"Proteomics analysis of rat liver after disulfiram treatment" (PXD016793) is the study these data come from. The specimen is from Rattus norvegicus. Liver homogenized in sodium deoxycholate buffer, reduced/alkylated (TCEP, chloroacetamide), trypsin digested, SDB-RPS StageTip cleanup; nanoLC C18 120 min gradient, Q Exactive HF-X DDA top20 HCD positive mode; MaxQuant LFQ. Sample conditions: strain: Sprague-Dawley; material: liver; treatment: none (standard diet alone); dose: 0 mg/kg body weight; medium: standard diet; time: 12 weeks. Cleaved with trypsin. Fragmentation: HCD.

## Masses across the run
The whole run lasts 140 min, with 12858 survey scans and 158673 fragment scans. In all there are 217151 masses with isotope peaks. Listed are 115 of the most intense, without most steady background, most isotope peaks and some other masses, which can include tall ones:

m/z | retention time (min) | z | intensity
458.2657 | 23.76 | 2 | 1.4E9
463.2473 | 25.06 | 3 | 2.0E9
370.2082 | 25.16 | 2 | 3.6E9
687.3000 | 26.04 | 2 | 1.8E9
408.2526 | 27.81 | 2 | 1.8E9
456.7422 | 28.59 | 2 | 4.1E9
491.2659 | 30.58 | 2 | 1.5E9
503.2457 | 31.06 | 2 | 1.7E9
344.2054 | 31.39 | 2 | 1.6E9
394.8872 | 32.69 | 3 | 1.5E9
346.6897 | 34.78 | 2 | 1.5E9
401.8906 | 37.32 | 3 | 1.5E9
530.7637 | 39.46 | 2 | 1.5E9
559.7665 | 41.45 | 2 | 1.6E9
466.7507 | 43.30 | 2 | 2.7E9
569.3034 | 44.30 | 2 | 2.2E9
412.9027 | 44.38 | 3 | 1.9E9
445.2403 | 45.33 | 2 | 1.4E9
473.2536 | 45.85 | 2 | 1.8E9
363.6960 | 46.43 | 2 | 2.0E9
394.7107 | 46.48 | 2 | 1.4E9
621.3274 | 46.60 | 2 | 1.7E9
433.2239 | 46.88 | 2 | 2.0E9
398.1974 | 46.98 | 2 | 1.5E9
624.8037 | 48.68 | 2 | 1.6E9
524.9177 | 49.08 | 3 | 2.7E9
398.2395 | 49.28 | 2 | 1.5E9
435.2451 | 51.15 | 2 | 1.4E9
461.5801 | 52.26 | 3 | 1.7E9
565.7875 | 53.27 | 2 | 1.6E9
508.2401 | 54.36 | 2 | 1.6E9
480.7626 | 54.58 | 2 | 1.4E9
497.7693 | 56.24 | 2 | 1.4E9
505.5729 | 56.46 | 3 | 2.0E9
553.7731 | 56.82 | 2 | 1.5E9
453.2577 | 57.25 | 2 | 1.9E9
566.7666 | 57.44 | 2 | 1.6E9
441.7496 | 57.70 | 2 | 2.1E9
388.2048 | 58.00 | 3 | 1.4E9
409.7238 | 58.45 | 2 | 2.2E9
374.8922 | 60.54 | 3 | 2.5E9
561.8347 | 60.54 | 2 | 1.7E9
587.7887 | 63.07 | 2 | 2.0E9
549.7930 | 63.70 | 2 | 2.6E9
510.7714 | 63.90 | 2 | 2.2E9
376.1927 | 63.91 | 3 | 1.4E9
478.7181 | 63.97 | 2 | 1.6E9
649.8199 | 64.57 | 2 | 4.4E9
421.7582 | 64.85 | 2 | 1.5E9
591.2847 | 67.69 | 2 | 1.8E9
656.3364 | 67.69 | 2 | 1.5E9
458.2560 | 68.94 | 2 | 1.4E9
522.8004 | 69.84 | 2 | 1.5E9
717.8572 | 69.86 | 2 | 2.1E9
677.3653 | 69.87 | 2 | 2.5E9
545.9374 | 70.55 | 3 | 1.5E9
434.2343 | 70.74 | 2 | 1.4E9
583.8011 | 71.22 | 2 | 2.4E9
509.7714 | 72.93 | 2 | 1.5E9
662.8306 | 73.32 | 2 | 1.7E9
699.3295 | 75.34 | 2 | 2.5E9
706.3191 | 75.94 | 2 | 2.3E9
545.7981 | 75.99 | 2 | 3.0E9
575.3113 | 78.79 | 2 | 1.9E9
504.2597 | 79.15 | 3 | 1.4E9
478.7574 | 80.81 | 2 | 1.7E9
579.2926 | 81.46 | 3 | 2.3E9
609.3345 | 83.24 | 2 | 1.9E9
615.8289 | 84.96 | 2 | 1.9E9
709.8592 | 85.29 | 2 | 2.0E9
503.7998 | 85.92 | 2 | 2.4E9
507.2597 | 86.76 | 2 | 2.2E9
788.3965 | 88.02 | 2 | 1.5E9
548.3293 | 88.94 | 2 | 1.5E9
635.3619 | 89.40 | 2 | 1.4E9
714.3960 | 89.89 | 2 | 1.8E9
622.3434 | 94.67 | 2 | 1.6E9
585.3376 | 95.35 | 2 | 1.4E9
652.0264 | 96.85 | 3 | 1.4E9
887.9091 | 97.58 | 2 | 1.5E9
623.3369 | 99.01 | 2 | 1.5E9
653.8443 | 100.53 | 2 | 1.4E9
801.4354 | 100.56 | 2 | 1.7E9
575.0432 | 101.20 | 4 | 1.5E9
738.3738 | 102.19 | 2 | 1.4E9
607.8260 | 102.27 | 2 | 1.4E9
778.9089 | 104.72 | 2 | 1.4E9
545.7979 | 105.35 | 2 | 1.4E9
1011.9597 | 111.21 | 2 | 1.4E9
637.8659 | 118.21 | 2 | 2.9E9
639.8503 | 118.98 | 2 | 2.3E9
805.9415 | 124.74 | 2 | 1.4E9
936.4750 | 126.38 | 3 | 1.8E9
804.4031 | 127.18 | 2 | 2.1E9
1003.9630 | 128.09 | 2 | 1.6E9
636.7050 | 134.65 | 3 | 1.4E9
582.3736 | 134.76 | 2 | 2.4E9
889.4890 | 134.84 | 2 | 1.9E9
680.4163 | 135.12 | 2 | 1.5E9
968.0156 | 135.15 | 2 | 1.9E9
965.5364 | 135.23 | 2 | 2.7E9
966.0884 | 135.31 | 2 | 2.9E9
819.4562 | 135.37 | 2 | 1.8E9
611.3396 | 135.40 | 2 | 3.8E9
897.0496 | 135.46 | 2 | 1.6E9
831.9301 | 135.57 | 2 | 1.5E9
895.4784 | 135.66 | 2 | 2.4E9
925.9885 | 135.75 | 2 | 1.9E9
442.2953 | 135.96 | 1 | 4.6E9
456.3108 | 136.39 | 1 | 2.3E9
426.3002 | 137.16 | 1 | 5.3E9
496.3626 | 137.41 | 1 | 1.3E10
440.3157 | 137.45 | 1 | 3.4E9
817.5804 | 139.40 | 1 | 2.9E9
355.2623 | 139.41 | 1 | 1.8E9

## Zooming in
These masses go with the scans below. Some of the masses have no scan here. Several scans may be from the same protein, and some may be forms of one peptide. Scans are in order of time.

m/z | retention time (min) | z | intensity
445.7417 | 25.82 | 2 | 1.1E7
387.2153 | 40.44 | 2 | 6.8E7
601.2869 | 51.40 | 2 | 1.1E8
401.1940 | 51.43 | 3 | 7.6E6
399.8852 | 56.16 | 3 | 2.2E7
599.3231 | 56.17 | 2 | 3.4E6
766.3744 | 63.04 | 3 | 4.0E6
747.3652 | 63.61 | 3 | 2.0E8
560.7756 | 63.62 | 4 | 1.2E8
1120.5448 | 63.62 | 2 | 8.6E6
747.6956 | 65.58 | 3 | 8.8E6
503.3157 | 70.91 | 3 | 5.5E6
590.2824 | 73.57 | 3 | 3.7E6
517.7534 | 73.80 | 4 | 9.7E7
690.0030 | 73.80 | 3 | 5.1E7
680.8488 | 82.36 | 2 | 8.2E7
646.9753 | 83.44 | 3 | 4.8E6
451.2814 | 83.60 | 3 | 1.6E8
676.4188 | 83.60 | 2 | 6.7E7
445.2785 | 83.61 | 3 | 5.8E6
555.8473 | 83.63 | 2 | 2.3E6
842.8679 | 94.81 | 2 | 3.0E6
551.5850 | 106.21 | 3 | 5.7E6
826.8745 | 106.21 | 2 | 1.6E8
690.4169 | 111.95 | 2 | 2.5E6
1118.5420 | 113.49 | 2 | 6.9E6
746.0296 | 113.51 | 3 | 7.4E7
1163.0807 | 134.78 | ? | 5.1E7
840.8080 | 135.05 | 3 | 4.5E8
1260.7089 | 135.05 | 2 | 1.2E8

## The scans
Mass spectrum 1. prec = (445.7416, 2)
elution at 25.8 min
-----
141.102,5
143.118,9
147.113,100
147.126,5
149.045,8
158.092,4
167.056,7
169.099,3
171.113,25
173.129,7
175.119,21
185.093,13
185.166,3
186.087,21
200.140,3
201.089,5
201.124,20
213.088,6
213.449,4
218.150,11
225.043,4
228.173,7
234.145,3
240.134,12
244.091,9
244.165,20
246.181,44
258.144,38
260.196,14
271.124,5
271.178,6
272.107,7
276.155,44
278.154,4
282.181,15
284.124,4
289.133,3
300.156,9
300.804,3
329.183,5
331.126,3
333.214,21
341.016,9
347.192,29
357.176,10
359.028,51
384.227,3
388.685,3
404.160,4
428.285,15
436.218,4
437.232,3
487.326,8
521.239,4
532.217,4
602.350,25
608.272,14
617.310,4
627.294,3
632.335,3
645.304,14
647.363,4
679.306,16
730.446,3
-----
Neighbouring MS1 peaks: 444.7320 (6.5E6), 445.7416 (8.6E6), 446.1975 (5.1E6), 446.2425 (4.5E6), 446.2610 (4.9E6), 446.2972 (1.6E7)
Sequences that fit:
1) C(cam)KDAGLVK, probability 0.99
Source protein: Aldo-keto reductase family 1 member D1 (Akr1d1, P31210)
Assignments:
- 147.11: y1
- 246.18: y2
- 487.33: y5
- 244.17: y5++
- 602.35: y6
- 730.45: y7
- 289.13: b2
- 404.16: b3
- 532.22: b5
- 645.30: b6
- 271.12: b2-H2O
- 272.11: b2-NH3
- 627.29: b6-H2O
- 617.31: a6
- 437.23: p-NH3++
- 244.09: int DAG
- 357.18: int DAGL
Likely co-fragmented peptide: DPASDQMK, 2+, precursor 446.20. Ions: b2 213.09, y2 278.15, b3 284.12, y4 521.24, y5 608.27, y6 679.31

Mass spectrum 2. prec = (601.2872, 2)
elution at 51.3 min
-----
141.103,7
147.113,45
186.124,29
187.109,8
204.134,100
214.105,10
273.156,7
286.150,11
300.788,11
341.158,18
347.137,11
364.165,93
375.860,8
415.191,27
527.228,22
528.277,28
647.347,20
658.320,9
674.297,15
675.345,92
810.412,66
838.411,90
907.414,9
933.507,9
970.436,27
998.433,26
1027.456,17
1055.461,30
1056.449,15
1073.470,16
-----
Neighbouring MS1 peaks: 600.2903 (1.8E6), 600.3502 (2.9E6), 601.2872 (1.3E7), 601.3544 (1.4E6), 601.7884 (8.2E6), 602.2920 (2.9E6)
Sequences that fit:
1) REEIFYC(cam)GK, probability 0.99
Source protein: Aldo-keto reductase family 1 member D1 (Akr1d1, P31210)
Assignments:
- 147.11: y1
- 204.13: y2
- 364.17: y3
- 527.23: y4
- 674.30: y5
- 286.15: b2
- 415.19: b3
- 528.28: b4
- 675.35: b5
- 838.41: b6
- 998.43: b7
- 1055.46: b8
- 186.12: y2-H2O
- 187.11: y2-NH3
- 347.14: y3-NH3
- 1027.46: y8-H2O
- 658.32: b5-NH3
- 647.35: a5
- 810.41: a6

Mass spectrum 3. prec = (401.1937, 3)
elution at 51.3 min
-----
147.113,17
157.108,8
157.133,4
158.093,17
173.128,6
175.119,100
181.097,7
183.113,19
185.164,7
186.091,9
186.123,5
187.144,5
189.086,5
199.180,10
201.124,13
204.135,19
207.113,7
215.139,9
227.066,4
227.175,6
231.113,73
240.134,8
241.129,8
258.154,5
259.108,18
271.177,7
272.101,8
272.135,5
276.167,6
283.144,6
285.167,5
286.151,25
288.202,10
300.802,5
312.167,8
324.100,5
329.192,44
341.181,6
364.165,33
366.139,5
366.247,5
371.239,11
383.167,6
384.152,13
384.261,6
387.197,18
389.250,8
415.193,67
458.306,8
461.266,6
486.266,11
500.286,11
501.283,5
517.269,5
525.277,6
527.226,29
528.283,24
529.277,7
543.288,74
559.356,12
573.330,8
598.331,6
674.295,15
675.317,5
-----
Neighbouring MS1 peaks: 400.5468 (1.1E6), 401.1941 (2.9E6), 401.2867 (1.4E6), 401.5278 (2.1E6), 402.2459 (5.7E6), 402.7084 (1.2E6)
Same neutral mass as scan 2, at another charge and at about the same time. Shared peaks include scan 2's b2, b3, b4, y1, y2, y3, y4 and y5.
Sequences that fit:
1) REEIFYC(cam)GK, probability 0.99
Source protein: Aldo-keto reductase family 1 member D1 (Akr1d1, P31210)
Assignments:
- 147.11: y1
- 204.14: y2
- 364.17: y3
- 527.23: y4
- 674.30: y5
- 286.15: b2
- 415.19: b3
- 528.28: b4
- 186.12: y2-H2O
- 258.15: a2
- 387.20: a3
- 500.29: a4

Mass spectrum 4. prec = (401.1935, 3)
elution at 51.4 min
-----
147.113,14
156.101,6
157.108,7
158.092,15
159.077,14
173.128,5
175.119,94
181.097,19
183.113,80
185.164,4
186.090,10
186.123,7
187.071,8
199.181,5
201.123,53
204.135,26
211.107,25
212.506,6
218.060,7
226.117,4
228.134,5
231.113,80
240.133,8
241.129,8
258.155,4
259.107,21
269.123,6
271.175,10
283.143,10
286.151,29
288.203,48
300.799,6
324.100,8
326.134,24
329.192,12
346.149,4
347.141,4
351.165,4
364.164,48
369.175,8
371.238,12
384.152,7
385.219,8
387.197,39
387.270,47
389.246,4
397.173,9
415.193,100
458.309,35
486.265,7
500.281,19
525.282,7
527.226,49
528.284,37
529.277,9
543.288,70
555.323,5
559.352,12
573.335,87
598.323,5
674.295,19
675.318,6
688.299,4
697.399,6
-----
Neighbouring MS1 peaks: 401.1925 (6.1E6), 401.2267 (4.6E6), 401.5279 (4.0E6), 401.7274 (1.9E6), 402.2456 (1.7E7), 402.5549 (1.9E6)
The same precursor as scan 3 and at about the same time. The peaks in common include scan 3's b2, b3, b4, y1, y2, y3, y4 and y5.
Sequences that fit:
1) REEIFYC(cam)GK, probability 0.99
Source protein: Aldo-keto reductase family 1 member D1 (Akr1d1, P31210)
Assignments:
- 147.11: y1
- 204.14: y2
- 364.16: y3
- 527.23: y4
- 674.30: y5
- 286.15: b2
- 415.19: b3
- 528.28: b4
- 186.12: y2-H2O
- 347.14: y3-NH3
- 269.12: b2-NH3
- 258.16: a2
- 387.20: a3
- 500.28: a4

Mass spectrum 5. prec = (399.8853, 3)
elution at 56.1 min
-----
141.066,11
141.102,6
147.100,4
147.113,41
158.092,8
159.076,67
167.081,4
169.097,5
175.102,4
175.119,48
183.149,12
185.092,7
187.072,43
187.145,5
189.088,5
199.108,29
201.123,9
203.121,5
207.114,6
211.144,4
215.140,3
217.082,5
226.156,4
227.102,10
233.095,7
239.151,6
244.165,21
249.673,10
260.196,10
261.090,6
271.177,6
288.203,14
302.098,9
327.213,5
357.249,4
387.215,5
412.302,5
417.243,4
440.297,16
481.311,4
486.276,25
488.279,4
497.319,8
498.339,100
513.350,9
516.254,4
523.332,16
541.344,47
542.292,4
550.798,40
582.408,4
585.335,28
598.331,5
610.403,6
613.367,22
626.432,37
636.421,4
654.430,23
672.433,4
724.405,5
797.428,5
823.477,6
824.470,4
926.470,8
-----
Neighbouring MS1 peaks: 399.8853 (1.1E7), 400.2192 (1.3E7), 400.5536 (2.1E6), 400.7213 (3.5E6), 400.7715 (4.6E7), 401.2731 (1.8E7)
Sequences that fit:
1) PEMVRPALER, probability 0.95
Source protein: Aldo-keto reductase family 1 member D1 (Akr1d1, P31210)
Assignments:
- 175.12: y1
- 417.24: y3
- 488.28: y4
- 585.34: y5
- 486.28: y8++
- 550.80: y9++
- 227.10: b2
- 158.09: y1-NH3
- 724.41: y6-NH3
- 823.48: y7-NH3
- 199.11: a2
- 387.22: int MVR

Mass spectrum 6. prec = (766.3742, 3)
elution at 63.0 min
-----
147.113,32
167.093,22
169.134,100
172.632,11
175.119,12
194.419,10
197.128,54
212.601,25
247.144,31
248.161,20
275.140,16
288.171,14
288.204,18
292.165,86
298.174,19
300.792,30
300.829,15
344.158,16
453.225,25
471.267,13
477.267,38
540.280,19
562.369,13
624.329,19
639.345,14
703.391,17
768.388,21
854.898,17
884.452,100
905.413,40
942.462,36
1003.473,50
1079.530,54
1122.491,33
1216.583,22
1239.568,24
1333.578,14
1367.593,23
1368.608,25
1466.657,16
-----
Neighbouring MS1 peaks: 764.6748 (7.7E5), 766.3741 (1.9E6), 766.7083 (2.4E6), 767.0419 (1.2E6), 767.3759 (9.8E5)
Sequences that fit:
1) YKPVTNQVEC(cam)H(cam)PYFTQTK, probability 0.70
Source protein: Aldo-keto reductase family 1 member D1 (Akr1d1, P31210), if the peptide is right
Assignments:
- 147.11: y1
- 248.16: y2
- 477.27: y4
- 624.33: y5
- 884.45: y7
- 1367.59: y10
- 1466.66: y11
- 854.90: y13++
- 905.41: y14++
- 1003.47: y16++
- 292.17: b2
- 275.14: b2-NH3
- 471.27: b4-NH3
- 169.13: int PV-CO
- 197.13: int PV
- 298.17: int PVT
- 344.16: int TNQ
- 540.28: int PVTNQ
- 639.35: int PVTNQV
- 1368.61: y10 M+1

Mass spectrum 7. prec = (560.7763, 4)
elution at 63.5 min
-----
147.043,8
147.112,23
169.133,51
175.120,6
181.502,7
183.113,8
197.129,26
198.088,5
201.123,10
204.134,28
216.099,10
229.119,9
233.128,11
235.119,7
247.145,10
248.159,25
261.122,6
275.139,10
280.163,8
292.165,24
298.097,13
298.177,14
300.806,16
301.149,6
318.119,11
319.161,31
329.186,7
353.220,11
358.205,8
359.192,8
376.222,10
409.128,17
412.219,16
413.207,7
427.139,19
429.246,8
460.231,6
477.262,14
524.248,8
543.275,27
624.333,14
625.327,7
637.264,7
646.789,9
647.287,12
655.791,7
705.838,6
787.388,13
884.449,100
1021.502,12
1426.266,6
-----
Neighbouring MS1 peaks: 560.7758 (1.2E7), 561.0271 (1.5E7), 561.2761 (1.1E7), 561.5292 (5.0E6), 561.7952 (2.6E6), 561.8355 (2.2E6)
Sequences that fit:
1) YKPVTNQVEC(cam)HPYFTQTK, probability 0.99
Source protein: Aldo-keto reductase family 1 member D1 (Akr1d1, P31210)
Assignments:
- 147.11: y1
- 248.16: y2
- 376.22: y3
- 477.26: y4
- 624.33: y5
- 787.39: y6
- 884.45: y7
- 1021.50: y8
- 655.79: y10++
- 292.17: b2
- 358.21: y3-H2O
- 359.19: y3-NH3
- 460.23: y4-NH3
- 646.79: y10-H2O++
- 647.29: y10-NH3++
- 275.14: b2-NH3
- 280.16: int PVT-H2O
- 298.18: int PVT
- 409.13: int EC(cam)H-H2O
- 412.22: int PVTN
- 427.14: int EC(cam)H

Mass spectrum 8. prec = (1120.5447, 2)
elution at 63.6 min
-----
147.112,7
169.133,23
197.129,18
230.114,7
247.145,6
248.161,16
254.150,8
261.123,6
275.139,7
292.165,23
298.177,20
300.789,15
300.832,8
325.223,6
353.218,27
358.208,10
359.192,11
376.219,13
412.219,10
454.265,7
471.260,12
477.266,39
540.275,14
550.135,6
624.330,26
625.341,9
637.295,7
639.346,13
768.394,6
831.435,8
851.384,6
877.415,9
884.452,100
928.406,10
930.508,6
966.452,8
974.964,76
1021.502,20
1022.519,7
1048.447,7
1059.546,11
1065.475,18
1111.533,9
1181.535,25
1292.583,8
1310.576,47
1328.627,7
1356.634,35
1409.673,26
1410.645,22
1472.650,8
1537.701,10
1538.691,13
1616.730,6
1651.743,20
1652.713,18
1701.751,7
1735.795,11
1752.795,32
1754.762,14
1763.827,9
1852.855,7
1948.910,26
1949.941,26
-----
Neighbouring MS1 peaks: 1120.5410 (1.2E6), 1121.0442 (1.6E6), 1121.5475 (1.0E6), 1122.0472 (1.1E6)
The same neutral mass as scan 7, in a different charge state and at about the same time. The peaks in common include that scan's b2, y1, y2, y3, y4, y5, y7 and y8.
Sequences that fit:
1) YKPVTNQVEC(cam)HPYFTQTK, probability 0.99
Source protein: Aldo-keto reductase family 1 member D1 (Akr1d1, P31210)
Assignments:
- 147.11: y1
- 248.16: y2
- 376.22: y3
- 477.27: y4
- 624.33: y5
- 884.45: y7
- 1021.50: y8
- 1181.54: y9
- 1310.58: y10
- 1409.67: y11
- 1537.70: y12
- 1651.74: y13
- 1752.80: y14
- 1948.91: y16
- 974.96: y16++
- 292.17: b2
- 831.44: b7
- 930.51: b8
- 1059.55: b9
- 1356.63: b11
- 1616.73: b13
- 1763.83: b14
- 358.21: y3-H2O
- 359.19: y3-NH3
- 1292.58: y10-H2O
- 1735.80: y14-NH3
- 966.45: y16-NH3++
- 275.14: b2-NH3
- 471.26: b4-NH3
- 1111.53: p-H2O++
- 169.13: int PV-CO
- 197.13: int PV
- 230.11: int TQ
- 261.12: int PY
- 298.18: int PVT
- 325.22: int KPV
- 412.22: int PVTN
- 540.28: int PVTNQ
- 637.30: int PYFTQ
- 639.35: int PVTNQV

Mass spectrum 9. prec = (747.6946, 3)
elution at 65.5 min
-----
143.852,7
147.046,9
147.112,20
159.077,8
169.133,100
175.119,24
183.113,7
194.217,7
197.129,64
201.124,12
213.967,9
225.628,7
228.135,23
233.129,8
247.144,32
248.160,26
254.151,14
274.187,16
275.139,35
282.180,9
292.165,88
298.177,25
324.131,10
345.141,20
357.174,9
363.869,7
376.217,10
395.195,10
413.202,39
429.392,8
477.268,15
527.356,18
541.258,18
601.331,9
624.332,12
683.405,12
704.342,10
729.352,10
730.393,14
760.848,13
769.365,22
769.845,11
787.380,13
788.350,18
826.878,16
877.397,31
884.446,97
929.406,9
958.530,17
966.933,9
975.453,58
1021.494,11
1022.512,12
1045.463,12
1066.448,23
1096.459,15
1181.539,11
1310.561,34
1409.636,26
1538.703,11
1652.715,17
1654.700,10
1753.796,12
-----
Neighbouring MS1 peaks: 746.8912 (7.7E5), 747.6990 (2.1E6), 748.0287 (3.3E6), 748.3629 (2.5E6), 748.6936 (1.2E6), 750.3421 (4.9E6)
Relative to scan 7, this peptide measures about 0.99 Da heavier. The peaks in common include scan 7's b2, y1, y2, y3, y4, y5, y7 and y8.
Sequences that fit:
1) YKPVTN(deam)QVEC(cam)HPYFTQTK, probability 0.55
2) YKPVTNQ(deam)VEC(cam)HPYFTQTK, probability 0.45
The fragments leave the site open.
Source protein: Aldo-keto reductase family 1 member D1 (Akr1d1, P31210)
Assignments (best match):
- 147.11: y1
- 248.16: y2
- 376.22: y3
- 477.27: y4
- 624.33: y5
- 884.45: y7
- 1021.49: y8
- 1181.54: y9
- 1310.56: y10
- 1409.64: y11
- 769.37: y12++
- 1652.72: y13
- 826.88: y13++
- 1753.80: y14
- 877.40: y14++
- 975.45: y16++
- 292.17: b2
- 760.85: y12-NH3++
- 966.93: y16-NH3++
- 275.14: b2-NH3
- 169.13: int PV-CO
- 183.11: int VT-H2O
- 197.13: int PV
- 201.12: int VT
- 228.14: int QV
- 298.18: int PVT
- 345.14: int TN(deam)Q
- 357.17: int QVE
- 413.20: int PVTN(deam)
- 541.26: int PVTN(deam)Q

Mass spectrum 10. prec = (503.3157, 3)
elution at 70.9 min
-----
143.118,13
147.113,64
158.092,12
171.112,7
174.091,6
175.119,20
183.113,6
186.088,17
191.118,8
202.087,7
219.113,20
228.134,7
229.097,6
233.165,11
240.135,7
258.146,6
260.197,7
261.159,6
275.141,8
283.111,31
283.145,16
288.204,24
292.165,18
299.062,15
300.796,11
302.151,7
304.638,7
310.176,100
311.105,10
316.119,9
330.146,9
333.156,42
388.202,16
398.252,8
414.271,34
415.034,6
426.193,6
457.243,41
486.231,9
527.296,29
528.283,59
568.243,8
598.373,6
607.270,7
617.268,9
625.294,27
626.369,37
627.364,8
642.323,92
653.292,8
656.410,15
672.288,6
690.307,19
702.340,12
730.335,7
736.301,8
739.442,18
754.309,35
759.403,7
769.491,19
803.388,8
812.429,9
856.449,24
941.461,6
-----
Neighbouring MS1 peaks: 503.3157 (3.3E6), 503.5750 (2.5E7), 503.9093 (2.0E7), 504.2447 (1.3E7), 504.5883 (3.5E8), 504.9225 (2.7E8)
Sequences that fit:
1) RQLEVILNKPGLK, probability 0.99
Source protein: Aldo-keto reductase family 1 member D1 (Akr1d1, P31210)
Assignments:
- 147.11: y1
- 260.20: y2
- 414.27: y4
- 656.41: y6
- 769.49: y7
- 398.25: b3
- 527.30: b4
- 626.37: b5
- 739.44: b6
- 191.12: b3-NH3++
Likely co-fragmented peptide: M(ox)YKEEGLNAFYK, 3+, precursor 503.57. Ions: y2 310.18, b2 311.11, y3 457.24, y4 528.28, b4 568.24, y5 642.32, b6 754.31, y7 812.43

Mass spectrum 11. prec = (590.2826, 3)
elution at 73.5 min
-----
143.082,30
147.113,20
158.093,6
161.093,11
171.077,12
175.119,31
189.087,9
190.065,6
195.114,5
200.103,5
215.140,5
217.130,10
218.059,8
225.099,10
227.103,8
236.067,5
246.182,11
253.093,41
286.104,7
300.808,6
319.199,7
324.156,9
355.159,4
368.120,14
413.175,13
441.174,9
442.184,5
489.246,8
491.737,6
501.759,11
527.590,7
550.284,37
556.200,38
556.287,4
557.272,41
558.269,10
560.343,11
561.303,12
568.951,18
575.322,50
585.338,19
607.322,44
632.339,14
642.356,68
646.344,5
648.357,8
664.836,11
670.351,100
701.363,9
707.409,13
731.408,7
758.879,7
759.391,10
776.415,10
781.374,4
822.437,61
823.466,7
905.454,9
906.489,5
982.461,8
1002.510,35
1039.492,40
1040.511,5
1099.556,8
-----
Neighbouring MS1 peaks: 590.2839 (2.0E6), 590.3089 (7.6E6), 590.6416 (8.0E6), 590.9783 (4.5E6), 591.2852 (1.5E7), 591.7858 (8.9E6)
Sequences that fit:
1) STDHDPEM(ox)VRPALER, probability 0.80
Source protein: Aldo-keto reductase family 1 member D1 (Akr1d1, P31210), if the peptide is right
Assignments:
- 175.12: y1
- 585.34: y5
- 607.32: y10++
- 664.84: y11++
- 489.25: y12+++
- 527.59: y13+++
- 189.09: b2
- 441.17: b4
- 556.20: b5
- 158.09: y1-NH3
- 1099.56: y9-NH3
- 550.28: y9-NH3++
- 575.32: y10-CH4SO++
- 171.08: b2-H2O
- 286.10: b3-H2O
- 161.09: a2
- 568.95: p-CH4SO+++
- 368.12: int DHD

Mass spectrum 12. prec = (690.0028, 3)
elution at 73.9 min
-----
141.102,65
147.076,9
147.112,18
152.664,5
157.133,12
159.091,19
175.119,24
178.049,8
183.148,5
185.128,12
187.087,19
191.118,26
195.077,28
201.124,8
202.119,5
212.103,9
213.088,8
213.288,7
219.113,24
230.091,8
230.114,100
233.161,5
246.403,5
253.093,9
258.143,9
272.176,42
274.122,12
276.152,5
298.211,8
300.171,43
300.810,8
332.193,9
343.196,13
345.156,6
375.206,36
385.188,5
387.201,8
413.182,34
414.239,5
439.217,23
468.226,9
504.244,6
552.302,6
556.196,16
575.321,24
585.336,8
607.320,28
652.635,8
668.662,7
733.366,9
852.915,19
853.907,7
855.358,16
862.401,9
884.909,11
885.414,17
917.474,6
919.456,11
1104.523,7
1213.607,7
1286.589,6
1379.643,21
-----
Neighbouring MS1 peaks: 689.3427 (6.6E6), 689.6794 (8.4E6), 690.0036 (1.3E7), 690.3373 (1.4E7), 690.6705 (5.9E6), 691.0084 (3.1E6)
Sequences that fit:
1) LWSTDHDPEM(ox)VRPALER, probability 0.90
Source protein: Aldo-keto reductase family 1 member D1 (Akr1d1, P31210)
Assignments:
- 175.12: y1
- 585.34: y5
- 607.32: y10++
- 733.37: y12++
- 884.91: y15++
- 300.17: b2
- 387.20: b3
- 855.36: b7
- 575.32: y10-CH4SO++
- 852.92: y15-CH4SO++
- 272.18: a2
- 159.09: imm(W)
- 885.41: y15++ M+1

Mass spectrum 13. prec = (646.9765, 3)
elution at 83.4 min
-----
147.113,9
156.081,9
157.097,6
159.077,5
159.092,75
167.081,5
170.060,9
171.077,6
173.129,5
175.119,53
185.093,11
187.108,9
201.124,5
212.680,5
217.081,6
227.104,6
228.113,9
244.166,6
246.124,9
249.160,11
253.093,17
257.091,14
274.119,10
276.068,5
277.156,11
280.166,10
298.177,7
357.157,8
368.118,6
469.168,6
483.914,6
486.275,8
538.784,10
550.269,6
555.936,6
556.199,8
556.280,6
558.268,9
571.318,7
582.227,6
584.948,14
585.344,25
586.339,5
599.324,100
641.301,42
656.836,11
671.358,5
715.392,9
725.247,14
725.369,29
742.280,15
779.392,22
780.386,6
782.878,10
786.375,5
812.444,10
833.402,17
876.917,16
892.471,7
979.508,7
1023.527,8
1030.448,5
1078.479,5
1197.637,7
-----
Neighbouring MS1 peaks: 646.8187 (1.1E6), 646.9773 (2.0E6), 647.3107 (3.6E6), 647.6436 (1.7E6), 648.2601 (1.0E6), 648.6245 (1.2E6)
Compared with scan 5, this peptide measures about 741.27 Da heavier. The peaks in common include that scan's y1, y5 and y8++.
Sequences that fit:
1) WSTDHDPEMVRPALER, probability 0.99
Source protein: Aldo-keto reductase family 1 member D1 (Akr1d1, P31210)
Assignments:
- 175.12: y1
- 585.34: y5
- 486.28: y8++
- 1197.64: y10
- 599.32: y10++
- 656.84: y11++
- 725.37: y12++
- 782.88: y13++
- 833.40: y14++
- 555.94: y14+++
- 876.92: y15++
- 584.95: y15+++
- 274.12: b2
- 742.28: b6
- 357.16: b3-H2O
- 246.12: a2
- 641.30: p-NH3+++
- 217.08: int TD
- 227.10: int PE
- 253.09: int DH
- 368.12: int DHD
- 469.17: int TDHD
- 159.09: imm(W)

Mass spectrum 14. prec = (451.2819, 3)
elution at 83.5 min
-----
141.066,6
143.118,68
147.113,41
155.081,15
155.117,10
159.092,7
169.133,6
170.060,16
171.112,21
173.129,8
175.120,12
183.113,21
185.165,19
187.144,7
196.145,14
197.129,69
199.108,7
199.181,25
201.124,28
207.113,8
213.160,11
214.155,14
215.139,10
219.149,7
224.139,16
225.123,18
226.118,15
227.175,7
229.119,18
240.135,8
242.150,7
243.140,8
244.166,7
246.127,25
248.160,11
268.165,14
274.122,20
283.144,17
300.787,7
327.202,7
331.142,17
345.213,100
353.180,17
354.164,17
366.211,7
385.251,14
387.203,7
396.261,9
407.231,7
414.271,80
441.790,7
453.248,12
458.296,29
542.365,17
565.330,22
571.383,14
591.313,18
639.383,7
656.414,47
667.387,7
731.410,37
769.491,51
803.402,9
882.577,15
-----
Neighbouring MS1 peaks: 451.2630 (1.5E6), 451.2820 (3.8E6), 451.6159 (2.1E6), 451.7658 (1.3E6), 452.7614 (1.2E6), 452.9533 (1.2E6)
Against scan 10, this peptide measures about 156.10 Da lighter. The peaks in common include that scan's y1, y4, y6 and y7. Moved by the same mass: scan 10's b3 to 242.15 (b2 here).
Sequences that fit:
1) QLEVILNKPGLK, probability 0.99
Source protein: Aldo-keto reductase family 1 member D1 (Akr1d1, P31210)
Assignments:
- 147.11: y1
- 414.27: y4
- 542.37: y5
- 656.41: y6
- 769.49: y7
- 385.25: y7++
- 882.58: y8
- 441.79: y8++
- 242.15: b2
- 396.26: y4-H2O
- 639.38: y6-NH3
- 224.14: b2-H2O
- 225.12: b2-NH3
- 353.18: b3-H2O
- 354.16: b3-NH3
- 565.33: b5-H2O
- 214.16: a2
- 268.17: int PGL
Likely co-fragmented peptide: GLC(cam)IIPTK, 2+, precursor 451.26. Ions: b2 171.11, y2 248.16, b3 331.14, y3 345.21, y4 458.30, y5 571.38, y6 731.41

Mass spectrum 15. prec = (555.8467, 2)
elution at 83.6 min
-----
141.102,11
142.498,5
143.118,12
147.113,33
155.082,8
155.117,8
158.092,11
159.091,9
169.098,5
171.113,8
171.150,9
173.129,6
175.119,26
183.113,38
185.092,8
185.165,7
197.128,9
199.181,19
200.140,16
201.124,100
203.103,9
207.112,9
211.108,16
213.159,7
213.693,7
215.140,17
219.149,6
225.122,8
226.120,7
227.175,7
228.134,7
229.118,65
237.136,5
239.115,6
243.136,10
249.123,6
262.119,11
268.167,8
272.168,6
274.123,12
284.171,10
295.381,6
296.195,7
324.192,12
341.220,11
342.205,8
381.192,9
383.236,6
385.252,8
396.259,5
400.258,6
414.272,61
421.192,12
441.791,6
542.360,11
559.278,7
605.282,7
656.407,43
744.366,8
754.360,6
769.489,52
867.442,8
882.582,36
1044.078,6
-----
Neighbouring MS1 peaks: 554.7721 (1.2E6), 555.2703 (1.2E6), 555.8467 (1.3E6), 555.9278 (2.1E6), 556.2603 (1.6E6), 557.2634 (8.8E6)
Relative to scan 14, this peptide measures about 241.15 Da lighter. The two peak together, so the shorter may have broken off the longer in the ion source. Recurring here: that scan's y1, y4, y5, y6, y7, y7++, y8 and y8++.
Sequences that fit:
1) EVILNKPGLK, probability 0.99
Source protein: Aldo-keto reductase family 1 member D1 (Akr1d1, P31210)
Assignments:
- 147.11: y1
- 414.27: y4
- 542.36: y5
- 656.41: y6
- 769.49: y7
- 385.25: y7++
- 882.58: y8
- 441.79: y8++
- 229.12: b2
- 342.21: b3
- 396.26: y4-H2O
- 211.11: b2-H2O
- 324.19: b3-H2O
- 201.12: a2
- 143.12: int GL-CO
- 155.08: int PG
- 171.11: int GL
- 185.17: int VI-CO
- 199.18: int IL-CO
- 200.14: int LN-CO
- 213.16: int VI
- 227.18: int IL
- 228.13: int LN
- 268.17: int PGL
- 341.22: int ILN

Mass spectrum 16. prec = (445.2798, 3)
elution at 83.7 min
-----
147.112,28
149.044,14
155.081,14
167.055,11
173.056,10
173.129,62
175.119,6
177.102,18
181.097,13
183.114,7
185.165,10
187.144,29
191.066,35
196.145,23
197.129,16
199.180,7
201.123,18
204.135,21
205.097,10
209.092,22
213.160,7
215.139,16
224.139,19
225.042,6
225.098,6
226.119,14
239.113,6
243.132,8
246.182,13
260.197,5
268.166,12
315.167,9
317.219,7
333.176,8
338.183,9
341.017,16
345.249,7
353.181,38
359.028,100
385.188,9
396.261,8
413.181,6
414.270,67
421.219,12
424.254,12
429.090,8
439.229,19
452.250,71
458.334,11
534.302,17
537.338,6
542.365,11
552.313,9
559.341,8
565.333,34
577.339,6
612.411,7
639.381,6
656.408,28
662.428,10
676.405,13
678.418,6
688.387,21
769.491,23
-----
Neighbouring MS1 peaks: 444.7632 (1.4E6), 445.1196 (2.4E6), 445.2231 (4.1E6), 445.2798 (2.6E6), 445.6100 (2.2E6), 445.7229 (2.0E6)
Relative to scan 14, the neutral mass is about 18.01 Da lighter. Shared peaks include that scan's y1, y4, y5, y6 and y7.
Sequences that fit:
1) QLE(-h2o)VILNKPGLK, probability 0.85
Source protein: Aldo-keto reductase family 1 member D1 (Akr1d1, P31210)
Assignments:
- 147.11: y1
- 260.20: y2
- 317.22: y3
- 414.27: y4
- 542.37: y5
- 656.41: y6
- 769.49: y7
- 353.18: b3
- 452.25: b4
- 565.33: b5
- 678.42: b6
- 396.26: y4-H2O
- 639.38: y6-NH3
- 224.14: b2-H2O
- 424.25: a4
- 537.34: a5
- 268.17: int PGL

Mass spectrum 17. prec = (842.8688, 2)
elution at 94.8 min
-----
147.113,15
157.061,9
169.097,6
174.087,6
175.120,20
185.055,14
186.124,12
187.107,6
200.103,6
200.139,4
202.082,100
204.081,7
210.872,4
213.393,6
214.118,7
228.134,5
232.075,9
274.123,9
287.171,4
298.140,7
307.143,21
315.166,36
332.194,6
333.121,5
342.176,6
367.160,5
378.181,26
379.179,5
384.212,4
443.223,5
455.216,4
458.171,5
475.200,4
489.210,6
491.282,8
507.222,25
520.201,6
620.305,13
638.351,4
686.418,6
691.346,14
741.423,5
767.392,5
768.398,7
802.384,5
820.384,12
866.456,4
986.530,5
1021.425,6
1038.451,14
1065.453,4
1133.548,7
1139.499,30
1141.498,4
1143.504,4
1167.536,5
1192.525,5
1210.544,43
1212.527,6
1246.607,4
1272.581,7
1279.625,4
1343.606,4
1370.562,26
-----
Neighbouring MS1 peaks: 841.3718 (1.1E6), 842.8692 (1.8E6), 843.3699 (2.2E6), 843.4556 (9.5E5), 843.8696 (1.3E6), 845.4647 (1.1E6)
Sequences that fit:
1) SNLC(cam)ATW(diox)EALEAC(cam)K, probability 0.90
Source protein: Aldo-keto reductase family 1 member D1 (Akr1d1, P31210)
Assignments:
- 147.11: y1
- 307.14: y2
- 378.18: y3
- 507.22: y4
- 620.31: y5
- 691.35: y6
- 820.38: y7
- 1038.45: y8
- 1139.50: y9
- 1210.54: y10
- 1370.56: y11
- 202.08: b2
- 315.17: b3
- 475.20: b4
- 489.21: y4-H2O
- 802.38: y7-H2O
- 1021.43: y8-NH3
- 1192.53: y10-H2O
- 185.06: b2-NH3
- 298.14: b3-NH3
- 458.17: b4-NH3
- 174.09: a2
- 287.17: a3
- 200.14: int NL-CO
- 204.08: int C(cam)A-CO
- 228.13: int NL
- 232.08: int C(cam)A
- 274.12: int LC(cam)
- 333.12: int C(cam)AT
- 520.20: int ATW(diox)E

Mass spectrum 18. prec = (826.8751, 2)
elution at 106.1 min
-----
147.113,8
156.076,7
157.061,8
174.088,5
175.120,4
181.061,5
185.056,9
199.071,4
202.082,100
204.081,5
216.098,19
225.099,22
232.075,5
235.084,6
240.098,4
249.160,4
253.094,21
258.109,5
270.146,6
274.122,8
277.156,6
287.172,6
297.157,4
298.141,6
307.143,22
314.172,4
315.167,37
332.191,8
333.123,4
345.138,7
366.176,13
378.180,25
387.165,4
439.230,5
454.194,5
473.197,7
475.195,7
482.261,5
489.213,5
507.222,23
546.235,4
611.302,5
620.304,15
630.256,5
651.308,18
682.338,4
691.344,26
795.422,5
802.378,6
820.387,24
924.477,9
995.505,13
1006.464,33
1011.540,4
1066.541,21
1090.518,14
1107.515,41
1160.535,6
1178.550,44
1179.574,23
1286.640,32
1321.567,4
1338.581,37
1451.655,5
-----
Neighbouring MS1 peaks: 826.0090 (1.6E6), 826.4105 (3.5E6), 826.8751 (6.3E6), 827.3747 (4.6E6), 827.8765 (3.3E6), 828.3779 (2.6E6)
Compared with scan 17, the neutral mass is about 31.99 Da lighter. Shared peaks include scan 17's b4, y1, y2, y3, y4, y5, y6 and y7. Moved by the same mass: that scan's y8 to 1006.46, y9 to 1107.52, y10 to 1178.55, y11 to 1338.58.
Sequences that fit:
1) SNLC(cam)ATWEALEAC(cam)K, probability 0.99
Source protein: Aldo-keto reductase family 1 member D1 (Akr1d1, P31210)
Assignments:
- 147.11: y1
- 307.14: y2
- 378.18: y3
- 507.22: y4
- 620.30: y5
- 691.34: y6
- 820.39: y7
- 1006.46: y8
- 1107.52: y9
- 1178.55: y10
- 1338.58: y11
- 1451.66: y12
- 202.08: b2
- 315.17: b3
- 475.20: b4
- 546.24: b5
- 489.21: y4-H2O
- 802.38: y7-H2O
- 1160.54: y10-H2O
- 185.06: b2-NH3
- 297.16: b3-H2O
- 298.14: b3-NH3
- 630.26: b6-NH3
- 174.09: a2
- 287.17: a3
- 204.08: int C(cam)A-CO
- 232.08: int C(cam)A
- 274.12: int LC(cam)
- 314.17: int EAL
- 333.12: int C(cam)AT
- 387.17: int WEA

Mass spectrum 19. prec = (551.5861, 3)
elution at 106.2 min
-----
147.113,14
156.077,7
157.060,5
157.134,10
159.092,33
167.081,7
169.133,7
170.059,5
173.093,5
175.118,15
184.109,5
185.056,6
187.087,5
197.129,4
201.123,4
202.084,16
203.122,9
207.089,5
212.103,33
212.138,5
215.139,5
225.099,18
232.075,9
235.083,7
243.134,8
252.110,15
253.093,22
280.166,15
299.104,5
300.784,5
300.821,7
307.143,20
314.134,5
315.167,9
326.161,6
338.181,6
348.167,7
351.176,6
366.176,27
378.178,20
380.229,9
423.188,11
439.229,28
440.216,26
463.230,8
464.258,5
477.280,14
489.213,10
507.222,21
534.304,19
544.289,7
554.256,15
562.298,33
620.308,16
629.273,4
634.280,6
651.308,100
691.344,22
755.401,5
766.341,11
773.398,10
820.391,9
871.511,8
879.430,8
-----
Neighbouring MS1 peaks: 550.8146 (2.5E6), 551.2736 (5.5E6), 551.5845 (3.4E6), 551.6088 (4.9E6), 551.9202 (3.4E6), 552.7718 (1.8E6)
Same neutral mass as scan 18, in a different charge state and at about the same time. Shared peaks include that scan's b3, y1, y2, y3, y4, y5, y6 and y7.
Sequences that fit:
1) SNLC(cam)ATWEALEAC(cam)K, probability 0.99
Source protein: Aldo-keto reductase family 1 member D1 (Akr1d1, P31210)
Assignments:
- 147.11: y1
- 307.14: y2
- 378.18: y3
- 507.22: y4
- 620.31: y5
- 691.34: y6
- 820.39: y7
- 554.26: y9++
- 202.08: b2
- 315.17: b3
- 489.21: y4-H2O
- 185.06: b2-NH3
- 629.27: b6-H2O
- 159.09: imm(W)

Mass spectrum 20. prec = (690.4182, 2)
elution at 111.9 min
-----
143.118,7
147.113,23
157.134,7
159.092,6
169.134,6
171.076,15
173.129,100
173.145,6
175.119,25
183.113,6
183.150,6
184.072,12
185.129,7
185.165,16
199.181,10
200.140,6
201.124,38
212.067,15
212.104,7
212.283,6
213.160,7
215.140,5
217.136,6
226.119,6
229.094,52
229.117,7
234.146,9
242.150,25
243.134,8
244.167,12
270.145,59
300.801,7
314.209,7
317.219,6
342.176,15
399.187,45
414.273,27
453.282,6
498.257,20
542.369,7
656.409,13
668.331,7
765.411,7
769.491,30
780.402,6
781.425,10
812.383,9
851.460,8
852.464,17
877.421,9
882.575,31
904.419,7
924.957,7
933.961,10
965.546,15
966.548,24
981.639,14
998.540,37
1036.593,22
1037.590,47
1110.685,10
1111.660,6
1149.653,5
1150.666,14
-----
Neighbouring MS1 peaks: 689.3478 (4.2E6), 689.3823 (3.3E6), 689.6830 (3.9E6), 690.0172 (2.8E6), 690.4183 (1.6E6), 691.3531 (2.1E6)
Relative to scan 14, this peptide measures about 28.00 Da heavier. Recurring here: that scan's y1, y4, y5, y6, y7 and y8. Moved by the same mass: that scan's b2 to 270.15.
Sequences that fit:
1) (fo)-QLEVILNKPGLK, probability 0.90
Source protein: Aldo-keto reductase family 1 member D1 (Akr1d1, P31210)
Assignments:
- 147.11: y1
- 317.22: y3
- 414.27: y4
- 542.37: y5
- 656.41: y6
- 769.49: y7
- 882.58: y8
- 981.64: y9
- 1110.69: y10
- 270.15: b2
- 399.19: b3
- 498.26: b4
- 966.55: b8
- 242.15: a2
- 453.28: int LNKP

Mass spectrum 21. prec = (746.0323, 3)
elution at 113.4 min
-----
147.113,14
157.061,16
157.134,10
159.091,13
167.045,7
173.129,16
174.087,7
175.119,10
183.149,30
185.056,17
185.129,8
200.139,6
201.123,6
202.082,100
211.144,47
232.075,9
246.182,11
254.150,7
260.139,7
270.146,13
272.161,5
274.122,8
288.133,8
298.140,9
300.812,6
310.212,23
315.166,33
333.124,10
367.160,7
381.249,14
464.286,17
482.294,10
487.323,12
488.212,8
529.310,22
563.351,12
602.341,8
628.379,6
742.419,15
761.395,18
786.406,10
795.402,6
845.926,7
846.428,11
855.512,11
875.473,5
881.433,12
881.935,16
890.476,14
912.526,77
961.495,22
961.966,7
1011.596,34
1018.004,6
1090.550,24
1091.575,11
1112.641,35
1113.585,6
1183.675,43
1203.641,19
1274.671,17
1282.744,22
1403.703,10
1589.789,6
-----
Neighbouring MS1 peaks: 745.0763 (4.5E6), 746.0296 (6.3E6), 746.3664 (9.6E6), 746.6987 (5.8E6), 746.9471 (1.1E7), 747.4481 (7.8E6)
Relative to scan 19, the neutral mass is about 583.34 Da heavier. Recurring here: that scan's b2, b3 and y1. Moved by the same mass: that scan's y2 to 890.48 (y8 here), y4 to 1090.55 (y10 here), y5 to 1203.64 (y11 here), y6 to 1274.67 (y12 here), y7 to 1403.70 (y13 here).
Sequences that fit:
1) SNLC(cam)ATWEALEAC(cam)KDAGLVK, probability 0.99
Source protein: Aldo-keto reductase family 1 member D1 (Akr1d1, P31210)
Assignments:
- 147.11: y1
- 246.18: y2
- 487.32: y5
- 602.34: y6
- 890.48: y8
- 1090.55: y10
- 1203.64: y11
- 1274.67: y12
- 1403.70: y13
- 1589.79: y14
- 795.40: y14++
- 845.93: y15++
- 881.43: y16++
- 1018.00: y18++
- 202.08: b2
- 315.17: b3
- 786.41: y14-H2O++
- 185.06: b2-NH3
- 298.14: b3-NH3
- 174.09: a2
- 333.12: int C(cam)AT
- 488.21: int ATWE
- 159.09: imm(W)
- 846.43: y15++ M+1
- 881.94: y16++ M+1

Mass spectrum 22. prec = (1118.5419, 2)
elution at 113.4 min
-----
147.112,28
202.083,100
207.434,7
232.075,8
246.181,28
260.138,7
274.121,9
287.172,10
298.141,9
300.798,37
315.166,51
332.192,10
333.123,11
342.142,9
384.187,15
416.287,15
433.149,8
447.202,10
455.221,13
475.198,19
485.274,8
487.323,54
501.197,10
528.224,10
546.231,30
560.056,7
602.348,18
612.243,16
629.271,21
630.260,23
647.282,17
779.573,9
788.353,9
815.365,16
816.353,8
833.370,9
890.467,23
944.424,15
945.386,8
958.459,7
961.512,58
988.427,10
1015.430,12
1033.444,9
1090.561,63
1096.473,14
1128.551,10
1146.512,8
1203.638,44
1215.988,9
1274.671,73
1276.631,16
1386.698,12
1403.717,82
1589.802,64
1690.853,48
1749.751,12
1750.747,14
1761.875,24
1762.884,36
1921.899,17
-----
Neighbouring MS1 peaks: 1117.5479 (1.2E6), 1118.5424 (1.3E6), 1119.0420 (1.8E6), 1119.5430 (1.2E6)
Same neutral mass as scan 21, in a different charge state and at about the same time. Shared peaks include scan 21's y5, y6, y8, y10, y11, y12, y13 and y14.
Sequences that fit:
1) SNLC(cam)ATWEALEAC(cam)KDAGLVK, probability 0.99
Source protein: Aldo-keto reductase family 1 member D1 (Akr1d1, P31210)
Assignments:
- 147.11: y1
- 246.18: y2
- 416.29: y4
- 487.32: y5
- 602.35: y6
- 890.47: y8
- 961.51: y9
- 1090.56: y10
- 1203.64: y11
- 1274.67: y12
- 1403.72: y13
- 1589.80: y14
- 1690.85: y15
- 1761.88: y16
- 1921.90: y17
- 202.08: b2
- 315.17: b3
- 475.20: b4
- 546.23: b5
- 647.28: b6
- 833.37: b7
- 1033.44: b9
- 1146.51: b10
- 1749.75: b15
- 1386.70: y13-NH3
- 298.14: b3-NH3
- 528.22: b5-H2O
- 629.27: b6-H2O
- 630.26: b6-NH3
- 815.37: b7-H2O
- 945.39: b8-NH3
- 1015.43: b9-H2O
- 287.17: a3
- 447.20: a4
- 232.08: int C(cam)A
- 274.12: int LC(cam)
- 333.12: int C(cam)AT
- 1750.75: b15 M+1
- 1762.88: y16 M+1

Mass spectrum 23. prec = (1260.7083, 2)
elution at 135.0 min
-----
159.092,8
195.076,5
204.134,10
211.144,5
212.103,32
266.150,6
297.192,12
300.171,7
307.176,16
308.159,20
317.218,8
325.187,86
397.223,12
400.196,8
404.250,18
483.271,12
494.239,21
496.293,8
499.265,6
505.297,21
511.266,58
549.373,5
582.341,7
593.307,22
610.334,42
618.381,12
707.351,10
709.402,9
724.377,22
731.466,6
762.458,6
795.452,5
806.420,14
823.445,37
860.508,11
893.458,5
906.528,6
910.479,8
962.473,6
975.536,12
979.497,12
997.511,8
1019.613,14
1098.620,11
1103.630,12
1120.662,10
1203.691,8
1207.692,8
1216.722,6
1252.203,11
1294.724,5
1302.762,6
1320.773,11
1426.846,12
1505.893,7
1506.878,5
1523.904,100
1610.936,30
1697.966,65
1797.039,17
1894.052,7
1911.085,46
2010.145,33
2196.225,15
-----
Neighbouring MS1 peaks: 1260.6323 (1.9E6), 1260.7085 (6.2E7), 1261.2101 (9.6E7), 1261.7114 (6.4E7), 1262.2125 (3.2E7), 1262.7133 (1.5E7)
Sequences that fit:
1) NPLWVNVSSPPLLKDELLTSLGK, probability 0.99
Source protein: Aldo-keto reductase family 1 member D1 (Akr1d1, P31210)
Assignments:
- 204.13: y2
- 317.22: y3
- 404.25: y4
- 505.30: y5
- 618.38: y6
- 731.47: y7
- 860.51: y8
- 975.54: y9
- 1103.63: y10
- 1216.72: y11
- 1426.85: y13
- 1523.90: y14
- 762.46: y14++
- 1610.94: y15
- 1697.97: y16
- 1797.04: y17
- 1911.09: y18
- 2010.15: y19
- 2196.23: y20
- 1098.62: y20++
- 1203.69: y22++
- 212.10: b2
- 325.19: b3
- 511.27: b4
- 610.33: b5
- 724.38: b6
- 823.45: b7
- 910.48: b8
- 997.51: b9
- 1505.89: y14-H2O
- 1506.88: y14-NH3
- 1894.05: y18-NH3
- 195.08: b2-NH3
- 307.18: b3-H2O
- 308.16: b3-NH3
- 494.24: b4-NH3
- 593.31: b5-NH3
- 707.35: b6-NH3
- 806.42: b7-NH3
- 893.46: b8-NH3
- 979.50: b9-H2O
- 297.19: a3
- 483.27: a4
- 582.34: a5
- 795.45: a7
- 1252.20: p-NH3++
- 211.14: int PL
- 300.17: int LW
- 397.22: int PLW
- 400.20: int WVN
- 496.29: int PLWV
- 499.27: int WVNV
- 549.37: int PPLLK
- 709.40: int PLWVNV
- 159.09: imm(W)

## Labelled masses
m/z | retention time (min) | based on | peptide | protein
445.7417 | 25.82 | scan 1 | C(cam)KDAGLVK | Akr1d1
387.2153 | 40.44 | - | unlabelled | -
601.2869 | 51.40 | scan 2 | REEIFYC(cam)GK | Akr1d1
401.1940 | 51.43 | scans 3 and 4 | REEIFYC(cam)GK | Akr1d1
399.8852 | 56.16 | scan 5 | PEMVRPALER | Akr1d1
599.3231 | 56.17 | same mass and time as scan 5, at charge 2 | PEMVRPALER | Akr1d1
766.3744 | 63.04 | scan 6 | YKPVTNQVEC(cam)H(cam)PYFTQTK (uncertain) | Akr1d1, if the peptide is right
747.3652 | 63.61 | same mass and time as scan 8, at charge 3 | YKPVTNQVEC(cam)HPYFTQTK | Akr1d1
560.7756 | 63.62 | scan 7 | YKPVTNQVEC(cam)HPYFTQTK | Akr1d1
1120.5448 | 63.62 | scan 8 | YKPVTNQVEC(cam)HPYFTQTK | Akr1d1
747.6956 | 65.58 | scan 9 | YKPVTN(deam)QVEC(cam)HPYFTQTK (site uncertain) | Akr1d1
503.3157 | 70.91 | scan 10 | RQLEVILNKPGLK | Akr1d1
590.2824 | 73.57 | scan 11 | STDHDPEM(ox)VRPALER (uncertain) | Akr1d1, if the peptide is right
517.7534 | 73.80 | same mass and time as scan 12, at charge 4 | LWSTDHDPEM(ox)VRPALER | Akr1d1
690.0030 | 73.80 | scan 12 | LWSTDHDPEM(ox)VRPALER | Akr1d1
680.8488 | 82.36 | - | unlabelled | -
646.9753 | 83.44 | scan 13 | WSTDHDPEMVRPALER | Akr1d1
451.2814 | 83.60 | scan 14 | QLEVILNKPGLK | Akr1d1
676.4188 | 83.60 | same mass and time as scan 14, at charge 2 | QLEVILNKPGLK | Akr1d1
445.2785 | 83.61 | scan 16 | QLE(-h2o)VILNKPGLK | Akr1d1
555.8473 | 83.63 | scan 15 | EVILNKPGLK | Akr1d1
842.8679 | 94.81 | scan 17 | SNLC(cam)ATW(diox)EALEAC(cam)K | Akr1d1
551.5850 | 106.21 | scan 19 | SNLC(cam)ATWEALEAC(cam)K | Akr1d1
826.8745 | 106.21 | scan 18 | SNLC(cam)ATWEALEAC(cam)K | Akr1d1
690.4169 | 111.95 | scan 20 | (fo)-QLEVILNKPGLK | Akr1d1
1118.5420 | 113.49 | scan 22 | SNLC(cam)ATWEALEAC(cam)KDAGLVK | Akr1d1
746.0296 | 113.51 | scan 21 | SNLC(cam)ATWEALEAC(cam)KDAGLVK | Akr1d1
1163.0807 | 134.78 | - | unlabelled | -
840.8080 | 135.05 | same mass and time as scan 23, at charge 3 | NPLWVNVSSPPLLKDELLTSLGK | Akr1d1
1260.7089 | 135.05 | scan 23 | NPLWVNVSSPPLLKDELLTSLGK | Akr1d1

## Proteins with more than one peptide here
- Scans 1, 2, 3, 4, 5, 7, 8, 9, 10, 12, 13, 14, 15, 16, 17, 18, 19, 20, 21, 22 and 23: 12 peptides of Aldo-keto reductase family 1 member D1 (Akr1d1, P31210). These scans cover residues 78-103, 144-163, 173-203 and 227-249 of its 326 residues. Scans 6 and 11 may belong here too.